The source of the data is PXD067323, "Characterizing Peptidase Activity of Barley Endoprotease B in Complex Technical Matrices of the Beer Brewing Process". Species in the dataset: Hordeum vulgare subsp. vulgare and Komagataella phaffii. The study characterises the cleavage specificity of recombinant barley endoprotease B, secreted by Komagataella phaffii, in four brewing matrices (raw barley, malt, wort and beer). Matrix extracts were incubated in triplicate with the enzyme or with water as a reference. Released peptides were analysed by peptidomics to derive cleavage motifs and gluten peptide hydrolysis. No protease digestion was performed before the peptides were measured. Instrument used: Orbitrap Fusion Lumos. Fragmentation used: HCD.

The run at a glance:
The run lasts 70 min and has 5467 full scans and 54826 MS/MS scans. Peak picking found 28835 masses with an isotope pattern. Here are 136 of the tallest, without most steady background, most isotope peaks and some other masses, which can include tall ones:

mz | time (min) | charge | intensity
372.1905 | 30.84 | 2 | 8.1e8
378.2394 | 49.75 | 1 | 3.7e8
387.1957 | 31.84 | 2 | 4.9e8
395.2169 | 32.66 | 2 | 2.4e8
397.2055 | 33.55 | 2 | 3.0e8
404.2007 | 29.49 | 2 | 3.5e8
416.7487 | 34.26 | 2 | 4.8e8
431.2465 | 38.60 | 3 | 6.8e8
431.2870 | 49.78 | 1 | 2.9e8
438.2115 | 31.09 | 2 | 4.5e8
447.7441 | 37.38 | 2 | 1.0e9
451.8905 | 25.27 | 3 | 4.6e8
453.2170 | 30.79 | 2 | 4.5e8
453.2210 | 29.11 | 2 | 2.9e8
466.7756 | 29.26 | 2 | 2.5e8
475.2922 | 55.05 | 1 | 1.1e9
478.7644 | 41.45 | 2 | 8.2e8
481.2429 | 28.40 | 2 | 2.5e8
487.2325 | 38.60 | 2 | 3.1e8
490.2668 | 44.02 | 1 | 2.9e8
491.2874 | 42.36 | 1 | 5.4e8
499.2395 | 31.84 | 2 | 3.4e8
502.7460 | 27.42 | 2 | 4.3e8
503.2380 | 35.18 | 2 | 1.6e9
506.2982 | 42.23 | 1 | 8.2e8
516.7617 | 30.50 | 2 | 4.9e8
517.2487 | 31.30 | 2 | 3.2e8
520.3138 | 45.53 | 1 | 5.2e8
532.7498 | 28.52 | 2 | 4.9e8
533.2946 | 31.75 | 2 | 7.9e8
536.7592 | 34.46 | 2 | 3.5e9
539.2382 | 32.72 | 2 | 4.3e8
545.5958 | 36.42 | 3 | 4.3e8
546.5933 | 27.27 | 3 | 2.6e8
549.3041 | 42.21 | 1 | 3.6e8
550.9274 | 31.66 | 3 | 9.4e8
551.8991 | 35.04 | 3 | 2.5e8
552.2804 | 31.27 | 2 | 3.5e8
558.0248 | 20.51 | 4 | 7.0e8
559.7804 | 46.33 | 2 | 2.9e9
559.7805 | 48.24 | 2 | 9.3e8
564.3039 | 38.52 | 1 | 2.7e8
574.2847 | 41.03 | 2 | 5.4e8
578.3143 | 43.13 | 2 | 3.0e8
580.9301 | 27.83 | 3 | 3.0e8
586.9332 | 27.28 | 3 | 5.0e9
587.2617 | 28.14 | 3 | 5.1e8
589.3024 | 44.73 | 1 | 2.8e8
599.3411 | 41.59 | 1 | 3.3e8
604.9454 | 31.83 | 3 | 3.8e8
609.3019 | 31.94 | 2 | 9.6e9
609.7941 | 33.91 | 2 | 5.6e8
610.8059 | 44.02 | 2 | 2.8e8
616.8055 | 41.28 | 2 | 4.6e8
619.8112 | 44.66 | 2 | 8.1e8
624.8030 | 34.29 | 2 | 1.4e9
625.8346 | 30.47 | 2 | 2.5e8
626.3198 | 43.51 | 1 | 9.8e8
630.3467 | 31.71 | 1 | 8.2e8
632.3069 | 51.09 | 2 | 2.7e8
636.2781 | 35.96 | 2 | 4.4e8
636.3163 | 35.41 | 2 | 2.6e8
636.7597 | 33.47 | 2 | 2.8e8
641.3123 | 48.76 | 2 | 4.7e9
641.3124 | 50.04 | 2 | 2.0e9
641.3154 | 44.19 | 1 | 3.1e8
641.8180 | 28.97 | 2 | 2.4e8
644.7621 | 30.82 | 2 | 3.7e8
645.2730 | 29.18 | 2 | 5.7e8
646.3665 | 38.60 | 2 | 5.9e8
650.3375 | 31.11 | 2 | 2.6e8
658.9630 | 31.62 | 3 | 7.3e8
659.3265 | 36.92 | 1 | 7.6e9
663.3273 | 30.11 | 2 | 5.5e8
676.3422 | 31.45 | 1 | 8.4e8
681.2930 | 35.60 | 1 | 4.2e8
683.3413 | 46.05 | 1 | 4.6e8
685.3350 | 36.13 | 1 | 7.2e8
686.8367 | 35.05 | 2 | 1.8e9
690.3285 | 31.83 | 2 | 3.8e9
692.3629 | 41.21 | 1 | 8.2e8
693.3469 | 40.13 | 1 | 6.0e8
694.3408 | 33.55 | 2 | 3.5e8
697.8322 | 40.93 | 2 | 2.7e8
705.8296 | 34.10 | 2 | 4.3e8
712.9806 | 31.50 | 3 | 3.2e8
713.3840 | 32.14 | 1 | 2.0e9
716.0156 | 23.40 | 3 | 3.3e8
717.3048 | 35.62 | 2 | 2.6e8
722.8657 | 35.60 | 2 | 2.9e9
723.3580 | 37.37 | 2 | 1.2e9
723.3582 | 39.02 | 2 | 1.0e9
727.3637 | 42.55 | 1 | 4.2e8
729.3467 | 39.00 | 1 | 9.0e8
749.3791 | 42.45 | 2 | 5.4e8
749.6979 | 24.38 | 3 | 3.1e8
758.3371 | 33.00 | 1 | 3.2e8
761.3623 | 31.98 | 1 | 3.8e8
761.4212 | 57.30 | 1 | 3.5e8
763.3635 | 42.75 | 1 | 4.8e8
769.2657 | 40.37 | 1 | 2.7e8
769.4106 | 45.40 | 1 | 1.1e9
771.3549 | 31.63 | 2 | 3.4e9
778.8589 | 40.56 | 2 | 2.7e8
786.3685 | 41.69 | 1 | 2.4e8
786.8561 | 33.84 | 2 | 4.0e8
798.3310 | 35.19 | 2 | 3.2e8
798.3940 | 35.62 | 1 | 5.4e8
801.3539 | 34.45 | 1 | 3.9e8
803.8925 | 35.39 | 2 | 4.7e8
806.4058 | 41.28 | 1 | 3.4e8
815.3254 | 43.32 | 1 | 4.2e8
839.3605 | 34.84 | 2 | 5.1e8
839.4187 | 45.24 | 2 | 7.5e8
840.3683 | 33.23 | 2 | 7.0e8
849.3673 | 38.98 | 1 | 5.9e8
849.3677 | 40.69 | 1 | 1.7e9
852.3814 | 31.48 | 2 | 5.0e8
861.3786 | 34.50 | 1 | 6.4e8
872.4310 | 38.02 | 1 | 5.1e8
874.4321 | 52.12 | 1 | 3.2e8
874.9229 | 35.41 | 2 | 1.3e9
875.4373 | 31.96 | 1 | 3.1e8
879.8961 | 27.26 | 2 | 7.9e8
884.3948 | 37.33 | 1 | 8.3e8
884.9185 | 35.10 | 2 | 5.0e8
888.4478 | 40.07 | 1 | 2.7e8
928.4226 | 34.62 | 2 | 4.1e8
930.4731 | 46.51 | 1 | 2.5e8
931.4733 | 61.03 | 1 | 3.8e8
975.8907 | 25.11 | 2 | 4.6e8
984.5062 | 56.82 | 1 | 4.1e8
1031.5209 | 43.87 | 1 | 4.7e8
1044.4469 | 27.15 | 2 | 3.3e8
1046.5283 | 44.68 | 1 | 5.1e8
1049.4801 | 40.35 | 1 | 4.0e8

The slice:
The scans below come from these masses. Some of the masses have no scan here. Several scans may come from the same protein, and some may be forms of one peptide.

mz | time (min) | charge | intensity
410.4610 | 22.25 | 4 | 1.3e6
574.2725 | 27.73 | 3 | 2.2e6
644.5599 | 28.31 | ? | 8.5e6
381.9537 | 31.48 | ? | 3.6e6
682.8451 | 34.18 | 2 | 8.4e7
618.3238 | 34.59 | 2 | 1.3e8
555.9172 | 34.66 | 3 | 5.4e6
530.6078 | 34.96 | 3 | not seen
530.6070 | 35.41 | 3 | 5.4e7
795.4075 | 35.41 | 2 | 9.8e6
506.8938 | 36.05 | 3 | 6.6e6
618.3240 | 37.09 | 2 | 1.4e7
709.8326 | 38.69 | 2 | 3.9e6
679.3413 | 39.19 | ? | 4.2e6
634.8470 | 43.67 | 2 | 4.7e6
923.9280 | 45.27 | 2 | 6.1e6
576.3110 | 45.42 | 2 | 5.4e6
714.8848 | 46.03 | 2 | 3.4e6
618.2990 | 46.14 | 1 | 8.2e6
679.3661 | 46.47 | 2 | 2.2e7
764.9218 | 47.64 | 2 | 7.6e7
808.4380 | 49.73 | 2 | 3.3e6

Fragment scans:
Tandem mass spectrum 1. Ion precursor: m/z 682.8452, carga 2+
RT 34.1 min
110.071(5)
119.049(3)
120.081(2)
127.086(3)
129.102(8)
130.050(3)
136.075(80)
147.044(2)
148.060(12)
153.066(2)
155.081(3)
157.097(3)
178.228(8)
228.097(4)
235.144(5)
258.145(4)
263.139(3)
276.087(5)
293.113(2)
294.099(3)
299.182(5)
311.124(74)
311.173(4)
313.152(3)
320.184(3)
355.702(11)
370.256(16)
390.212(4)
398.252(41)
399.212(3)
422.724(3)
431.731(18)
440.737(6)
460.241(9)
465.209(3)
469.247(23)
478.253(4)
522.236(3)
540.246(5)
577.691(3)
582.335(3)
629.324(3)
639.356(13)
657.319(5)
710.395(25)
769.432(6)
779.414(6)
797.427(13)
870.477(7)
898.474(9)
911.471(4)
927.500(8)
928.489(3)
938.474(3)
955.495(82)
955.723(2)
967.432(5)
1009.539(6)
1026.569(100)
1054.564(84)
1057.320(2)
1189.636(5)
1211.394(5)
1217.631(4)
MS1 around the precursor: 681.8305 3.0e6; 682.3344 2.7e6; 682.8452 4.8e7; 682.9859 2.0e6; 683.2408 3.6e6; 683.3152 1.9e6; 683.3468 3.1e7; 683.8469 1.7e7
Ion assignments:
148.060  y1 +E
311.124  y2 +Y
967.432  y10
299.182  b3 +RAA
398.252  b4 +V
582.335  b6 +PS
639.356  b7 +G
320.184  b7 2+
710.395  b8 +A
355.702  b8 2+
797.427  b9 +S
399.212  b9 2+
898.474  b10 +T
955.495  b11 +G
478.253  b11 2+
1054.564  b12 +V
1217.631  b13 +Y
130.050  y1-H2O
293.113  y2-H2O
311.173  b7-H2O 2+
779.414  b9-H2O
390.212  b9-H2O 2+
440.737  b10-H2O 2+
938.474  b11-NH3
469.247  b11-H2O 2+
370.256  a4
769.432  a9
870.477  a10
927.500  a11
1026.569  a12
1189.636  a13
129.102  internal-GV-CO
157.097  internal-GV
235.144  internal-VY-CO
258.145  internal-TGV
263.139  internal-VY
313.152  internal-PSGA
136.075  immonium Y
Sequence: RAAVPSGASTGVYE
Chance of being right: 99%

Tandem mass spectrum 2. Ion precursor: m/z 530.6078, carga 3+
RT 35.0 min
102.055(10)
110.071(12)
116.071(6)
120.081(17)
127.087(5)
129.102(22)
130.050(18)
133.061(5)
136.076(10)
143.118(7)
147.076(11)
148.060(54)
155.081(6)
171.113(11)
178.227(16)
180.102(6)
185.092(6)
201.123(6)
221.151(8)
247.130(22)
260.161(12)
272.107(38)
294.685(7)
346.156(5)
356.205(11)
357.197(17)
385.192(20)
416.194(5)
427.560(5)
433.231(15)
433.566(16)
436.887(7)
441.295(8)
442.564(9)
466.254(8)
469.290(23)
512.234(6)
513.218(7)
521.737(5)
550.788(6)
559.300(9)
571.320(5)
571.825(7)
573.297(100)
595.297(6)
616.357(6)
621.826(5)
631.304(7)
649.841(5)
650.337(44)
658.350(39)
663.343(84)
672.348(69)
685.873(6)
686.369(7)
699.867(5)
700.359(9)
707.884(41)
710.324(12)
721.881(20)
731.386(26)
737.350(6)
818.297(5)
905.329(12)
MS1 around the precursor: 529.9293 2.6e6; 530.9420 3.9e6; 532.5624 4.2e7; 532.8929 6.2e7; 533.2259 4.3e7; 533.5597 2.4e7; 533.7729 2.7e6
Ion assignments:
148.060  y1 +E
247.130  y2 +V
356.205  b3 +ARQ
469.290  b4 +I
616.357  b5 +F
731.386  b6 +D
573.297  b10 2+
621.826  b11 2+ +P
672.348  b12 2+ +T
721.881  b13 2+ +V
130.050  y1-H2O
663.343  b12-H2O 2+
441.295  a4
201.123  internal-TV
102.055  immonium E
120.081  immonium F
Sequence: ARQIFDSRGNPTVE
Chance of being right: 99%

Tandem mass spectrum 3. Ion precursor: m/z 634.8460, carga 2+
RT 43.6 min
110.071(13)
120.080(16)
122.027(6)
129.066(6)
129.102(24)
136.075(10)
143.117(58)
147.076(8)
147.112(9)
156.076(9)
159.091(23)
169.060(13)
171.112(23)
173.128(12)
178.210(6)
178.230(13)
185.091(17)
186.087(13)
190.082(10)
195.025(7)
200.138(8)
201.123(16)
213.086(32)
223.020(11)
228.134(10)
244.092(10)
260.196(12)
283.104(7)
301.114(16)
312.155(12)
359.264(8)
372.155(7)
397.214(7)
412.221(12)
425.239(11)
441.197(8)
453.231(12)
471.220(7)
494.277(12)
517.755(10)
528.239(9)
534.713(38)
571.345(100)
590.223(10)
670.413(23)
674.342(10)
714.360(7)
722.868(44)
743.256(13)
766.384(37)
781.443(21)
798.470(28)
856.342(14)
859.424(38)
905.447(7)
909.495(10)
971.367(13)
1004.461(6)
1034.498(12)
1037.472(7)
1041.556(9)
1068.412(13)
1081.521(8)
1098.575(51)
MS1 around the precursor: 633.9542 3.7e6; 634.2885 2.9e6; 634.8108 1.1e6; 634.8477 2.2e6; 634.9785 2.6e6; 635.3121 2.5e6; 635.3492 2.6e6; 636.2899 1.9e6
Ion assignments:
147.112  y1 +K
260.196  y2 +L
359.264  y3 +V
571.345  y5 +PD
670.413  y6 +V
798.470  y7 +Q
1041.556  y9 +DQ
1098.575  y10 +G
171.112  b2 +AV
228.134  b3 +G
471.220  b5 +DQ
129.102  y1-H2O
781.443  y7-NH3
909.495  y8-NH3
143.117  a2
200.138  a3
301.114  internal-GDQ
312.155  internal-VPD
425.239  internal-PDVL
Sequence: AVGDQQVPDVLK
Chance of being right: 99%

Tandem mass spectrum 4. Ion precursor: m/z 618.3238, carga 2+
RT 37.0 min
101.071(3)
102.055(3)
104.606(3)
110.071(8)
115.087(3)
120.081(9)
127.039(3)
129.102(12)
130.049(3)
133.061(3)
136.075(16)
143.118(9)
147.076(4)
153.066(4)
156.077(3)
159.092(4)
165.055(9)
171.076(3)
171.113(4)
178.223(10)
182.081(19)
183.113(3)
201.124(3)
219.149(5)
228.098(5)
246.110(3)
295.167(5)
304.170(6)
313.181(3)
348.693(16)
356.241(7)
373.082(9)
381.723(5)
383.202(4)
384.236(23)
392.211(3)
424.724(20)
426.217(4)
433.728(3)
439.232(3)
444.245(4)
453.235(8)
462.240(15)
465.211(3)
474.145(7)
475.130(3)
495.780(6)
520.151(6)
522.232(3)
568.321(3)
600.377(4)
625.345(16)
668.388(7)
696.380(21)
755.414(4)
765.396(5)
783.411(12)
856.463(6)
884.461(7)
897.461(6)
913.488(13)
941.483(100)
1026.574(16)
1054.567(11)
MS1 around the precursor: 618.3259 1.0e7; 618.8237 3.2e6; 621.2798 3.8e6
Ion assignments:
182.081  y1 +Y
295.167  y2 +I
453.235  y4 +TG
384.236  b4
568.321  b6 +PS
625.345  b7 +G
696.380  b8 +A
348.693  b8 2+
783.411  b9 +S
392.211  b9 2+
884.461  b10 +T
941.483  b11 +G
1054.567  b12 +I
304.170  b7-H2O 2+
765.396  b9-H2O
383.202  b9-H2O 2+
433.728  b10-H2O 2+
462.240  b11-H2O 2+
356.241  a4
668.388  a8
755.414  a9
856.463  a10
913.488  a11
1026.574  a12
143.118  internal-AV-CO
171.113  internal-AV
228.098  internal-STG-H2O
246.110  internal-STG
136.075  immonium Y
Sequence: RGAVPSGASTGIY
Chance of being right: 99%

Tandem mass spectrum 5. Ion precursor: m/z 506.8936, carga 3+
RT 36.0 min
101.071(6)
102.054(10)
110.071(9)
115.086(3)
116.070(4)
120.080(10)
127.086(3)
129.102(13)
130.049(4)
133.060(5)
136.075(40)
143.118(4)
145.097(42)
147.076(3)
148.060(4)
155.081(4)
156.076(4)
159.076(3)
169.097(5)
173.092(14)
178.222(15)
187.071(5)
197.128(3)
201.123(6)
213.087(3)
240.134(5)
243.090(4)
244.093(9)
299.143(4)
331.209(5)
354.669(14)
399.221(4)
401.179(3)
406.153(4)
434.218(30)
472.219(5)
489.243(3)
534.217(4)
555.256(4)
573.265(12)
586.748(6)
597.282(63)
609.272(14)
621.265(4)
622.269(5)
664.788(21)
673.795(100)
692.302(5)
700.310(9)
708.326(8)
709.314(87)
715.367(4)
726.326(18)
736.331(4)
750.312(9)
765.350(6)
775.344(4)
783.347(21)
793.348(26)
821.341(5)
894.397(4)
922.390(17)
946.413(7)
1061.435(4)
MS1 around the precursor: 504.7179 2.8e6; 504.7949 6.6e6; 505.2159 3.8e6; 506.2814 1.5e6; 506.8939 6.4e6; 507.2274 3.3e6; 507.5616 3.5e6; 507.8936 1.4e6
Ion assignments:
434.218  y3 +C[Carbamidomethyl]RV
597.282  y4 +Y
299.143  y4 2+
726.326  y5 +E
783.347  y6 +G
946.413  y7 +Y
1061.435  y8 +D
609.272  y9 2+ +R
673.795  y10 2+ +E
709.314  y11 2+ +A
173.092  b2 +TA
573.265  b5 +ERD
736.331  b6 +Y
793.348  b7 +G
922.390  b8 +E
664.788  y10-H2O 2+
700.310  y11-H2O 2+
155.081  b2-H2O
555.256  b5-H2O
775.344  b7-H2O
145.097  a2
765.350  a7
894.397  a8
159.076  internal-GE-CO
187.071  internal-GE
401.179  internal-ERD
472.219  internal-AERD
102.054  immonium E
136.075  immonium Y
Sequence: TAERDYGEYC[Carbamidomethyl]RV
Chance of being right: 99%

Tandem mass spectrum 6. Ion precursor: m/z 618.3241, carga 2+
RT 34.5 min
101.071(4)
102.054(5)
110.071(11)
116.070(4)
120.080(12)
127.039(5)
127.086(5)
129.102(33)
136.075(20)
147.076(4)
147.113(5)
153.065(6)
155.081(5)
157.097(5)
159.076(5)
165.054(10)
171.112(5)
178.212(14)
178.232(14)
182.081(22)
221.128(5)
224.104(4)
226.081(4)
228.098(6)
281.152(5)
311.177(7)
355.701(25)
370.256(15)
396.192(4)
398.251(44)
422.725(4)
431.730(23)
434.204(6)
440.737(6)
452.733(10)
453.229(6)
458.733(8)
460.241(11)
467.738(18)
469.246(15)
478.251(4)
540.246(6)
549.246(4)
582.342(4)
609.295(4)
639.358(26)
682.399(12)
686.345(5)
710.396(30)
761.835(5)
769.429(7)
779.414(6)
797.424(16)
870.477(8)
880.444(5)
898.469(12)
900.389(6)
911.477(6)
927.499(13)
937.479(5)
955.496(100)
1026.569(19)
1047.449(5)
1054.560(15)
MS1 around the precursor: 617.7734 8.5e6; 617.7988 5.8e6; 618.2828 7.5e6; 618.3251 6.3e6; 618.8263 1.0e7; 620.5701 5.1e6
Against scan 1, the neutral mass is about 129.04 Da lighter. Shared peaks include scan 1's b7, b8, b8 2+, b9, b10, b11, b11 2+ and b12. Moved by the same mass: scan 1's y2 to 182.081 (y1 here).
Ion assignments:
182.081  y1 +Y
281.152  y2 +V
937.479  y10
398.251  b4
582.342  b6 +PS
639.358  b7 +G
710.396  b8 +A
355.701  b8 2+
797.424  b9 +S
898.469  b10 +T
955.496  b11 +G
478.251  b11 2+
1054.560  b12 +V
311.177  b7-H2O 2+
779.414  b9-H2O
440.737  b10-H2O 2+
469.246  b11-H2O 2+
370.256  a4
682.399  a8
769.429  a9
870.477  a10
927.499  a11
1026.569  a12
129.102  internal-GV-CO
157.097  internal-GV
159.076  internal-AS
171.112  internal-AV
136.075  immonium Y
Sequence: RAAVPSGASTGVY
Chance of being right: 99%

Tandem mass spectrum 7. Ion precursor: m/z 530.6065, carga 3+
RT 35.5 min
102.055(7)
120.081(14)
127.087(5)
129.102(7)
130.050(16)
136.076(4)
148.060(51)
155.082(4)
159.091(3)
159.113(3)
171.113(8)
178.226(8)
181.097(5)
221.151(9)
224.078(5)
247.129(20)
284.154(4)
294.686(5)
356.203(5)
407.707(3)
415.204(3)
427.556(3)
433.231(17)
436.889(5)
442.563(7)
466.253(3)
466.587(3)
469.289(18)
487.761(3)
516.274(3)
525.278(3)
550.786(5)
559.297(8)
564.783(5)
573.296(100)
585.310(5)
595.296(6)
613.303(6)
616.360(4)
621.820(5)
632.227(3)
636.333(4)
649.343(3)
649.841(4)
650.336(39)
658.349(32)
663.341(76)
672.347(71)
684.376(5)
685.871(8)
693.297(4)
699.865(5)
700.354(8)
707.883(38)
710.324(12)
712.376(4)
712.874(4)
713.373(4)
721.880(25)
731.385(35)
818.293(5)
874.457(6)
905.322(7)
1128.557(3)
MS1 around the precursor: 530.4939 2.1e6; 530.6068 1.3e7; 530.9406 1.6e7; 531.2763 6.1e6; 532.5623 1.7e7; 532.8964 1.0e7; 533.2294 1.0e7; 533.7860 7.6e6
Same precursor as scan 2. Recurring here: that scan's b5, b6, b10 2+, b11 2+, b12 2+, b13 2+, y1 and y2.
Ion assignments:
148.060  y1 +E
247.129  y2 +V
356.203  b3 +ARQ
469.289  b4 +I
616.360  b5 +F
731.385  b6 +D
487.761  b8 2+ +SR
516.274  b9 2+ +G
573.296  b10 2+ +N
621.820  b11 2+ +P
672.347  b12 2+ +T
721.880  b13 2+ +V
130.050  y1-H2O
713.373  b6-H2O
1128.557  b10-NH3
564.783  b10-NH3 2+
613.303  b11-NH3 2+
663.341  b12-H2O 2+
712.874  b13-H2O 2+
415.204  internal-SRGN
102.055  immonium E
120.081  immonium F
Sequence: ARQIFDSRGNPTVE
Chance of being right: 99%

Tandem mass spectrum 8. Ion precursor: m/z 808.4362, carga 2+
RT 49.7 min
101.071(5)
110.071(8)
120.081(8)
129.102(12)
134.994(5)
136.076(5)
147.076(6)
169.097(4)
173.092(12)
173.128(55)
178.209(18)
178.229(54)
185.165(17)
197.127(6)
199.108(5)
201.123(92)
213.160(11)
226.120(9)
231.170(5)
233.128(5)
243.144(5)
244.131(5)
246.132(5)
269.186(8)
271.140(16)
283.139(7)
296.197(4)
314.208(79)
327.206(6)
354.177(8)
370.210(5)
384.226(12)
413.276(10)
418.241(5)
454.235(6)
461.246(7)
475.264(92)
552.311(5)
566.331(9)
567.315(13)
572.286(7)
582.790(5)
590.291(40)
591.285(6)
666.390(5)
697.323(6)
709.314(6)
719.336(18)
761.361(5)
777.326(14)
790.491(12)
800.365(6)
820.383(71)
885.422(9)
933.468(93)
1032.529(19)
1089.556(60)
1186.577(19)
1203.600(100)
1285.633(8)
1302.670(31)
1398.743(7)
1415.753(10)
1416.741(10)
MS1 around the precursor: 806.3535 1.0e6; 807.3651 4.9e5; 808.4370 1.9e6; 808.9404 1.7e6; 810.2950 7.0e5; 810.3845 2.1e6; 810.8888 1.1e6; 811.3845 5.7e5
Ion assignments:
418.241  y4
475.264  y5 +G
590.291  y6 +D
719.336  y7 +E
820.383  y8 +T
933.468  y9 +I
1032.529  y10 +V
1089.556  y11 +G
1203.600  y12 +N
1302.670  y13 +V
1415.753  y14 +L
201.123  b2 +SI
314.208  b3 +L
413.276  b4 +V
572.286  y6-H2O
1186.577  y12-NH3
1285.633  y13-NH3
296.197  b3-H2O
566.331  b6-H2O
567.315  b6-NH3
666.390  b7-NH3
173.128  a2
185.165  internal-LV-CO
213.160  internal-LV
271.140  internal-VNG
327.206  internal-LVN
370.210  internal-VNGV
384.226  internal-LVNG
Sequence: SILVNGVITEDGSRVG
Chance of being right: 99%

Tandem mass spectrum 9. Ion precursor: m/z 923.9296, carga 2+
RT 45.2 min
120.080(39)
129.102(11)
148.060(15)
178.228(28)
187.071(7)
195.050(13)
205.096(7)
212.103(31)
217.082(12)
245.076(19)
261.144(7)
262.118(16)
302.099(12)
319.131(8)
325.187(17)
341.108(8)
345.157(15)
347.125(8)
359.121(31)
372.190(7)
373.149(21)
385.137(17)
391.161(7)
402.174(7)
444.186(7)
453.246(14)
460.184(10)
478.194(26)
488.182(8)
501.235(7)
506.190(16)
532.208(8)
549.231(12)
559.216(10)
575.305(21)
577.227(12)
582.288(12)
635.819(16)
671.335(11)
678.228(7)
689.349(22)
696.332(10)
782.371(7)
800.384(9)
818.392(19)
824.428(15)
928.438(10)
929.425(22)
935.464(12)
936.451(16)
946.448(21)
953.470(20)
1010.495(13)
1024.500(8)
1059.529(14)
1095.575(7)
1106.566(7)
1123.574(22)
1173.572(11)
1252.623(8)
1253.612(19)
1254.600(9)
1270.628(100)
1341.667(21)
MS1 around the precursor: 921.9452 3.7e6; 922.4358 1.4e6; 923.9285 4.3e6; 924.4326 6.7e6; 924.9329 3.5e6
Ion assignments:
148.060  y1 +E
261.144  y2 +L
575.305  y5 +KEG
689.349  y6 +N
818.392  y7 +E
946.448  y8 +Q
1059.529  y9 +I
1173.572  y10 +N
1270.628  y11 +P
635.819  y11 2+
1341.667  y12 +A
671.335  y12 2+
245.076  b2 +DE
302.099  b3 +G
359.121  b4 +G
506.190  b5 +F
577.227  b6 +A
800.384  y7-H2O
928.438  y8-H2O
929.425  y8-NH3
1252.623  y11-H2O
1253.612  y11-NH3
341.108  b4-H2O
488.182  b5-H2O
559.216  b6-H2O
217.082  a2
478.194  a5
549.231  a6
187.071  internal-EG
205.096  internal-GF
212.103  internal-PN
262.118  internal-GGF
325.187  internal-PNI
372.190  internal-ENK
391.161  internal-EGGF
453.246  internal-PNIQ
501.235  internal-ENKE
582.288  internal-PNIQE
696.332  internal-PNIQEN
120.080  immonium F
Sequence: DEGGFAPNIQENKEGLE
Chance of being right: 99%

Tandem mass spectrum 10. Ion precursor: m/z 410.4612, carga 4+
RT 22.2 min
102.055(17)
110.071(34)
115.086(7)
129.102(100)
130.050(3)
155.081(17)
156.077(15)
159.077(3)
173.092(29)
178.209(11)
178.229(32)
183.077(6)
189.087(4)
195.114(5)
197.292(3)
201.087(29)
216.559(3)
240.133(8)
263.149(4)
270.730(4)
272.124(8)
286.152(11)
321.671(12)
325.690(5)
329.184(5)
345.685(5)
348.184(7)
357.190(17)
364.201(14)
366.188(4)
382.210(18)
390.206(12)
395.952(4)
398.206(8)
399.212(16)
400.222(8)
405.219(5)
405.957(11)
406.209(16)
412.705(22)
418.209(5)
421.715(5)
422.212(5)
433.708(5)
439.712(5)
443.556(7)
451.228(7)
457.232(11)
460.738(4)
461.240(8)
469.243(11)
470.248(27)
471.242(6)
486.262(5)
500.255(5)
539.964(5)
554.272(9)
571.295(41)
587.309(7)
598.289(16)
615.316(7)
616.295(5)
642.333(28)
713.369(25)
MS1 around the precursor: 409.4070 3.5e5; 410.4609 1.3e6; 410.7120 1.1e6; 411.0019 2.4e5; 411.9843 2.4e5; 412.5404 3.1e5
Ion assignments:
156.077  y1 +H
399.212  y3 +RS
470.248  y4 +A
571.295  y5 +T
286.152  y5 2+
642.333  y6 +A
321.671  y6 2+
713.369  y7 +A
357.190  y7 2+
421.715  y8 2+ +E
457.232  y9 2+ +A
443.556  y13 3+
486.262  y14 3+ +K
183.077  b2 +[Gln->pyro-Glu]-QA
382.210  b4 +KA
469.243  b5 +S
598.289  b6 +E
554.272  y5-NH3
348.184  y7-H2O 2+
412.705  y8-H2O 2+
364.201  b4-H2O
451.228  b5-H2O
390.206  b8-H2O 2+
155.081  a2
405.957  precursor-H2O 4+
406.209  precursor-NH3 4+
159.077  internal-AS
173.092  internal-AT
201.087  internal-AE
272.124  internal-AEA
329.184  internal-EKA
400.222  internal-KAEA
102.055  immonium E
110.071  immonium H
Sequence: [Gln->pyro-Glu]-QAKASEKAEAATARSH
Chance of being right: 99%

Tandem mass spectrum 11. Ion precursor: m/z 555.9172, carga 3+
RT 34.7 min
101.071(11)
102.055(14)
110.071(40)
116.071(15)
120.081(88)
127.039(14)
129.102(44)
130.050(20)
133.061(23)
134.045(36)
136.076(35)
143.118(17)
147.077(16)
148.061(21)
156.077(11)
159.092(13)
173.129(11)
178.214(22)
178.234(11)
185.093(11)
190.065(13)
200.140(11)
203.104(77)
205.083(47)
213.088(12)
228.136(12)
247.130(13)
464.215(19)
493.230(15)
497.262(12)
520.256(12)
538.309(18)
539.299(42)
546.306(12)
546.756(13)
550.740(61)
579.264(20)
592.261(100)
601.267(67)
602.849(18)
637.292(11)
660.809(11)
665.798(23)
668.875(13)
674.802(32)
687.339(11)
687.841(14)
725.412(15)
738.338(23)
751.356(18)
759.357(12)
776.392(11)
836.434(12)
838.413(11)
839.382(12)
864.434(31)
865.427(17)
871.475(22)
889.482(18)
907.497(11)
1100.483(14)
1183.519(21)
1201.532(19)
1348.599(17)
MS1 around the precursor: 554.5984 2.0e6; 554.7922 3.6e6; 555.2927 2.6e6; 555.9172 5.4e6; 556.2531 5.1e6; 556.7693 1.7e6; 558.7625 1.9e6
Ion assignments:
134.045  y1 +D
205.083  y2 +A
493.230  b9 2+
1100.483  b10 +D
550.740  b10 2+
1201.532  b11 +T
601.267  b11 2+
1348.599  b12 +F
674.802  b12 2+
738.338  b7-NH3
839.382  b8-NH3
1183.519  b11-H2O
592.261  b11-H2O 2+
665.798  b12-H2O 2+
102.055  immonium E
110.071  immonium H
120.081  immonium F
Sequence: TSHRSGETEDTFIAD
Chance of being right: 90%

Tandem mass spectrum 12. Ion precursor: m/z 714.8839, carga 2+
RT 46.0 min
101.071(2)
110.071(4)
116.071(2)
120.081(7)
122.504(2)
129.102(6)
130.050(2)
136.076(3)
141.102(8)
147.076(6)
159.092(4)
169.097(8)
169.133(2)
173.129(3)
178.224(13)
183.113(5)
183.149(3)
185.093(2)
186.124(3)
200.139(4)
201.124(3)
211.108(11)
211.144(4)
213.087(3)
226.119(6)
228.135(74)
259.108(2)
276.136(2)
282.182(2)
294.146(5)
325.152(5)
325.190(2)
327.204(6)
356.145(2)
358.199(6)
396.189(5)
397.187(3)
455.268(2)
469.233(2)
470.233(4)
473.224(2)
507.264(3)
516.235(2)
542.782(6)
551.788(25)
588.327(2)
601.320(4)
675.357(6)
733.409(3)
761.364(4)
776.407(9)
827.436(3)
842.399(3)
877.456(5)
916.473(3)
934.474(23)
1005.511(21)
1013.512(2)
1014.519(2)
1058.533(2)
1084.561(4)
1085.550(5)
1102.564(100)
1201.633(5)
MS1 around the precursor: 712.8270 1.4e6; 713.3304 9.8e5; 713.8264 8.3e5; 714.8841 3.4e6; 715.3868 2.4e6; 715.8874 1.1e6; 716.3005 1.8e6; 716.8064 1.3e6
Ion assignments:
276.136  y2 +WA
588.327  y5 +GRV
675.357  y6 +S
776.407  y7 +T
877.456  y8 +T
934.474  y9 +G
1005.511  y10 +A
1102.564  y11 +P
551.788  y11 2+
1201.633  y12 +V
601.320  y12 2+
228.135  b2 +IN
327.204  b3 +V
916.473  y9-H2O
1084.561  y11-H2O
542.782  y11-H2O 2+
211.108  b2-NH3
200.139  a2
141.102  internal-PA-CO
169.097  internal-PA
226.119  internal-PAG
159.092  immonium W
Sequence: INVPAGTTSGRVWA
Chance of being right: 99%

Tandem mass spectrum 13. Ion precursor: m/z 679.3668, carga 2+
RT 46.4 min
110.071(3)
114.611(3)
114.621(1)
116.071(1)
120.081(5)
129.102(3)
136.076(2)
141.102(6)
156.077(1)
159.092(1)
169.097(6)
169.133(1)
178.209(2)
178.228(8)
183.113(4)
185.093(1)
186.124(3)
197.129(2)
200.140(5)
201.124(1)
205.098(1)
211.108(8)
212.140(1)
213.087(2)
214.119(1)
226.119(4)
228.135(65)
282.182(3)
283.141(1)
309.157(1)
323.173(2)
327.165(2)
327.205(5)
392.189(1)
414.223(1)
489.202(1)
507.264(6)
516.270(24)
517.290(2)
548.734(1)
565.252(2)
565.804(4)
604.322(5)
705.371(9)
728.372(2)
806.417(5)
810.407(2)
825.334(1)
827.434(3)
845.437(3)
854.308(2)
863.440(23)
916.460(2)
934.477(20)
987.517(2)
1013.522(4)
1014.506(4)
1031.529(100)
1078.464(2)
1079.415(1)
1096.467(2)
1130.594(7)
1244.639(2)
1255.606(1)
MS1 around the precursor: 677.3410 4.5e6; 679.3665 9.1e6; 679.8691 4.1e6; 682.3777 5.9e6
Relative to scan 12, the neutral mass is about 71.03 Da lighter. The peaks in common include that scan's b2 and b3. Shifted by that mass: that scan's y2 to 205.098 (y1 here), y5 to 517.290 (y4 here), y6 to 604.322 (y5 here), y7 to 705.371 (y6 here), y8 to 806.417 (y7 here).
Ion assignments:
205.098  y1 +W
517.290  y4 +GRV
604.322  y5 +S
705.371  y6 +T
806.417  y7 +T
863.440  y8 +G
934.477  y9 +A
1031.529  y10 +P
516.270  y10 2+
1130.594  y11 +V
565.804  y11 2+
1244.639  y12 +N
228.135  b2 +IN
327.205  b3 +V
845.437  y8-H2O
916.460  y9-H2O
1013.522  y10-H2O
1014.506  y10-NH3
507.264  y10-H2O 2+
211.108  b2-NH3
200.140  a2
141.102  internal-PA-CO
169.097  internal-PA
169.133  internal-VP-CO
186.124  internal-NV-CO
197.129  internal-VP
214.119  internal-NV
226.119  internal-PAG
327.165  internal-PAGT
159.092  immonium W
Sequence: INVPAGTTSGRVW
Chance of being right: 99%

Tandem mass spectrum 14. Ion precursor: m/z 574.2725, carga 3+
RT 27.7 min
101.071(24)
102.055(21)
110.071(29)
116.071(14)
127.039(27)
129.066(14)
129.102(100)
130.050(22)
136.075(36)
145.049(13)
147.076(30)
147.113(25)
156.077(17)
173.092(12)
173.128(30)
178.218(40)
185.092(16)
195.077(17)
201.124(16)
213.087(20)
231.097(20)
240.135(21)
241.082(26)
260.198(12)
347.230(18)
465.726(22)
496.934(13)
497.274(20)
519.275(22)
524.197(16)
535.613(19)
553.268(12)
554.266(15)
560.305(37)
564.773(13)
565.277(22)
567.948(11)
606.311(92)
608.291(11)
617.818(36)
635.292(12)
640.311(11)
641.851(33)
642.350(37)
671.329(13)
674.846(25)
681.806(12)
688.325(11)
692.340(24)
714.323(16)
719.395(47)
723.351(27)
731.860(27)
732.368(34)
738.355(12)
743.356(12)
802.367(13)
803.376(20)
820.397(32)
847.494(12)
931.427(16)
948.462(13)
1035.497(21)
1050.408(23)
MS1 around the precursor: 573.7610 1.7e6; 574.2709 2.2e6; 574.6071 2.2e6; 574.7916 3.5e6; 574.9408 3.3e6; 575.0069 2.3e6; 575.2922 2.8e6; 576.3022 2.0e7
Ion assignments:
147.113  y1 +K
260.198  y2 +L
347.230  y3 +S
519.275  y5 +GD
606.311  y6 +S
719.395  y7 +I
847.494  y8 +K
560.305  y11 2+ +GSQ
617.818  y12 2+ +D
674.846  y13 2+ +N
731.860  y14 2+ +N
129.102  y1-H2O
723.351  y14-NH3 2+
241.082  b2-H2O
102.055  a1
231.097  a2
101.071  immonium Q
732.368  y14 2+ M+1
Sequence: EENNDGSQKISGDSLK
Chance of being right: 99%

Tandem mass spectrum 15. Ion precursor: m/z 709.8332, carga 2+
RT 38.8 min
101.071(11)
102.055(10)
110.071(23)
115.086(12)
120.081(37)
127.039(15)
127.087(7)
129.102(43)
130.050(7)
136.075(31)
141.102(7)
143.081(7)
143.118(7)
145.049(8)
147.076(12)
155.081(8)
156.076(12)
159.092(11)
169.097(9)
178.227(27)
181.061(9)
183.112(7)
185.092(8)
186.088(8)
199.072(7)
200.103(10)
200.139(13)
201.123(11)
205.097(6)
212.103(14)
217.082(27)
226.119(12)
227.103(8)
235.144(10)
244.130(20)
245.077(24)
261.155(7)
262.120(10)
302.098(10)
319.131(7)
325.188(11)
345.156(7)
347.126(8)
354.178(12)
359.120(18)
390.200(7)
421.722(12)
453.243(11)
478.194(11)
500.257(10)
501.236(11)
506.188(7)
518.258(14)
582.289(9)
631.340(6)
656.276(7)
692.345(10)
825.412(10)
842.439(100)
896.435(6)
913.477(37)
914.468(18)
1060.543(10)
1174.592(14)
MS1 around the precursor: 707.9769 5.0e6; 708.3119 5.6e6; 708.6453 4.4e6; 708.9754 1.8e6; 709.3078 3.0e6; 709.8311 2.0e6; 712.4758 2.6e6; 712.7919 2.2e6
Relative to scan 9, this peptide measures about 428.19 Da lighter. Shared peaks include scan 9's b2, b3, b4 and b5. Moved by the same mass: that scan's y6 to 261.155 (y2 here), y7 to 390.200 (y3 here), y8 to 518.258 (y4 here), y9 to 631.340 (y5 here), y11 to 842.439 (y7 here).
Ion assignments:
261.155  y2 +NK
390.200  y3 +E
518.258  y4 +Q
631.340  y5 +I
842.439  y7 +PN
421.722  y7 2+
913.477  y8 +A
1060.543  y9 +F
1174.592  y11 +GG
245.077  b2 +DE
302.098  b3 +G
359.120  b4 +G
506.188  b5 +F
129.102  y1-H2O
244.130  y2-NH3
501.236  y4-NH3
825.412  y7-NH3
656.276  b7-H2O
217.082  a2
478.194  a5
141.102  internal-AP-CO
169.097  internal-AP
205.097  internal-GF
212.103  internal-PN
262.120  internal-GGF
325.188  internal-PNI
453.243  internal-PNIQ
582.289  internal-PNIQE
101.071  immonium Q
102.055  immonium E
120.081  immonium F
Sequence: DEGGFAPNIQENK
Chance of being right: 99%

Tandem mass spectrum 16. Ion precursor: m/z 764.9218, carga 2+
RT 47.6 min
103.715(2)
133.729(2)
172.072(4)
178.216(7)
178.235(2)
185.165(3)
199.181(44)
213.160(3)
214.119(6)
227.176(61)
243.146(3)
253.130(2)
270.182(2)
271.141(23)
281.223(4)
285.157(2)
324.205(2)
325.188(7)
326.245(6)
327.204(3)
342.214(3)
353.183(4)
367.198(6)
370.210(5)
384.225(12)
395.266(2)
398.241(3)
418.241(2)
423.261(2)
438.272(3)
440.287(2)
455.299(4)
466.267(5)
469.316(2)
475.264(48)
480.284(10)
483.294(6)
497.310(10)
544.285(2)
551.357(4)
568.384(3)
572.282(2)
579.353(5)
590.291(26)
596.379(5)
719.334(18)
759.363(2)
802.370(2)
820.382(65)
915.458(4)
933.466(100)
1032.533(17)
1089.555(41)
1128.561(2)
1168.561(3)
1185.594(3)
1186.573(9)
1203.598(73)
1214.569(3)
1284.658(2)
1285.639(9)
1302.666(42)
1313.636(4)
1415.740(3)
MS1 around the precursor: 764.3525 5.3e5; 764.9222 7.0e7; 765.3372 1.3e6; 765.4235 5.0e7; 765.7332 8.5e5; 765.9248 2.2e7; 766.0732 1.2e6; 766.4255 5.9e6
Compared with scan 8, this peptide measures about 87.03 Da lighter. The peaks in common include that scan's y7, y8, y9, y10, y11, y12, y13 and y14. Moved by the same mass: that scan's b3 to 227.176 (b2 here), b4 to 326.245 (b3 here).
Ion assignments:
418.241  y4
475.264  y5 +G
590.291  y6 +D
719.334  y7 +E
820.382  y8 +T
933.466  y9 +I
1032.533  y10 +V
1089.555  y11 +G
1203.598  y12 +N
1302.666  y13 +V
1415.740  y14 +L
227.176  b2 +IL
326.245  b3 +V
440.287  b4 +N
497.310  b5 +G
596.379  b6 +V
572.282  y6-H2O
802.370  y8-H2O
915.458  y9-H2O
1185.594  y12-H2O
1186.573  y12-NH3
1284.658  y13-H2O
1285.639  y13-NH3
423.261  b4-NH3
480.284  b5-NH3
579.353  b6-NH3
199.181  a2
469.316  a5
568.384  a6
172.072  internal-NG
185.165  internal-LV-CO
213.160  internal-LV
214.119  internal-VN
270.182  internal-GVI
271.141  internal-VNG
327.204  internal-LVN
370.210  internal-VNGV
384.225  internal-LVNG
Sequence: ILVNGVITEDGSRVG
Chance of being right: 99%

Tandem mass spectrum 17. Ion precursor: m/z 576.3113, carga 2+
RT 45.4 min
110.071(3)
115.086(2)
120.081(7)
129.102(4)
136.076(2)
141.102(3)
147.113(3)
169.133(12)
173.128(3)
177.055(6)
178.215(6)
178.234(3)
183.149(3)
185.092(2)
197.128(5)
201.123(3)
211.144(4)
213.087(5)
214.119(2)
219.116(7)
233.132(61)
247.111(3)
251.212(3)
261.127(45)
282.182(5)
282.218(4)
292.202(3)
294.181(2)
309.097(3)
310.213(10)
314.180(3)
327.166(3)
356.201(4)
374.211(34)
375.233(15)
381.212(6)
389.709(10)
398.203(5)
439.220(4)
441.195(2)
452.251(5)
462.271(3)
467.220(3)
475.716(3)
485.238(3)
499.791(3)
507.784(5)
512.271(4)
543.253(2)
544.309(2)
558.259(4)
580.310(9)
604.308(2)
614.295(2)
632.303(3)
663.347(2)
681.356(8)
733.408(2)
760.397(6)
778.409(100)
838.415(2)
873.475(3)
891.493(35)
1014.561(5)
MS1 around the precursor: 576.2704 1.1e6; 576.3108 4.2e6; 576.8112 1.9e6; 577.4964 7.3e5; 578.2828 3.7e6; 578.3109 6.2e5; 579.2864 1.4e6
Ion assignments:
147.113  y1 +K
294.181  y2 +F
381.212  y3 +S
452.251  y4 +A
580.310  y6 +GA
681.356  y7 +T
778.409  y8 +P
389.709  y8 2+
891.493  y9 +L
261.127  b2 +M[Oxidation]I
374.211  b3 +L
129.102  y1-H2O
663.347  y7-H2O
760.397  y8-H2O
873.475  y9-H2O
197.128  b2-CH4SO
310.213  b3-CH4SO
356.201  b3-H2O
233.132  a2
544.309  precursor-CH4SO 2+
183.149  internal-LP-CO
211.144  internal-LP
327.166  internal-PTGA
398.203  internal-PTGAA
485.238  internal-PTGAAS
120.081  immonium F
Sequence: M[Oxidation]ILPTGAASFK
Chance of being right: 99%

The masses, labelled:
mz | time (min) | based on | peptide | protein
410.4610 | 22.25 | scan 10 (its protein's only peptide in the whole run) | [Gln->pyro-Glu]-QAKASEKAEAATARSH | LEA (C9ELM9) (rests on one peptide)
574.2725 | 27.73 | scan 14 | EENNDGSQKISGDSLK | phosphopyruvate hydratase (F2D4W3)
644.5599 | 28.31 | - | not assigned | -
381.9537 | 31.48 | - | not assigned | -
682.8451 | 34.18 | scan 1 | RAAVPSGASTGVYE | phosphopyruvate hydratase (F2D4W3)
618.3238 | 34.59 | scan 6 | RAAVPSGASTGVY | phosphopyruvate hydratase (F2D4W3)
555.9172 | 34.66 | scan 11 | TSHRSGETEDTFIAD | phosphopyruvate hydratase (F2D4W3)
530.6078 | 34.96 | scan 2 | ARQIFDSRGNPTVE | phosphopyruvate hydratase (F2D4W3)
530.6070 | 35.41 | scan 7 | ARQIFDSRGNPTVE | phosphopyruvate hydratase (F2D4W3)
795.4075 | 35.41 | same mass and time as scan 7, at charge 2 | ARQIFDSRGNPTVE | phosphopyruvate hydratase (F2D4W3)
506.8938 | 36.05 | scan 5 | TAERDYGEYC[Carbamidomethyl]RV | Bifunctional inhibitor/plant lipid transfer protein/seed storage helical domain-containing protein (A0A8I6XS48)
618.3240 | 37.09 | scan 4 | RGAVPSGASTGIY | a variant or close relative of phosphopyruvate hydratase (F2D4W3)
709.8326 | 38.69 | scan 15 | DEGGFAPNIQENK | phosphopyruvate hydratase (F2D4W3)
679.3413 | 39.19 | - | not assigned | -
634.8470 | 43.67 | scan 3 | AVGDQQVPDVLK | Bifunctional inhibitor/plant lipid transfer protein/seed storage helical domain-containing protein (A0A8I6XS48)
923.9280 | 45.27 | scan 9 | DEGGFAPNIQENKEGLE | phosphopyruvate hydratase (F2D4W3)
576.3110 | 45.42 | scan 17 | M[Oxidation]ILPTGAASFK | phosphopyruvate hydratase (F2D4W3)
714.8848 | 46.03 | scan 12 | INVPAGTTSGRVWA | Thaumatin-like protein (A0A8I7B6N5)
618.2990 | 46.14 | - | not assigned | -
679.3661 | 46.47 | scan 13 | INVPAGTTSGRVW | Thaumatin-like protein (A0A8I7B6N5)
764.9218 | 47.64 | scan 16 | ILVNGVITEDGSRVG | Bifunctional inhibitor/plant lipid transfer protein/seed storage helical domain-containing protein (A0A8I6XS48)
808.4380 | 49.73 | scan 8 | SILVNGVITEDGSRVG | Bifunctional inhibitor/plant lipid transfer protein/seed storage helical domain-containing protein (A0A8I6XS48)

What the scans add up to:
- Scans 1, 2, 4, 6, 7, 9, 11, 14, 15 and 17: 9 peptides of phosphopyruvate hydratase (F2D4W3, Hordeum vulgare) or of its close relatives.
- Scans 3, 5, 8 and 16: 4 peptides of Bifunctional inhibitor/plant lipid transfer protein/seed storage helical domain-containing protein (LOC123428433, A0A8I6XS48, Hordeum vulgare). These scans cover residues 22-33, 54-65 and 85-100 of its 146 residues.
- Scans 12 and 13: 2 peptides of Thaumatin-like protein (LOC123450983, A0A8I7B6N5, Hordeum vulgare). These scans cover residues 81-94 of its 255 residues.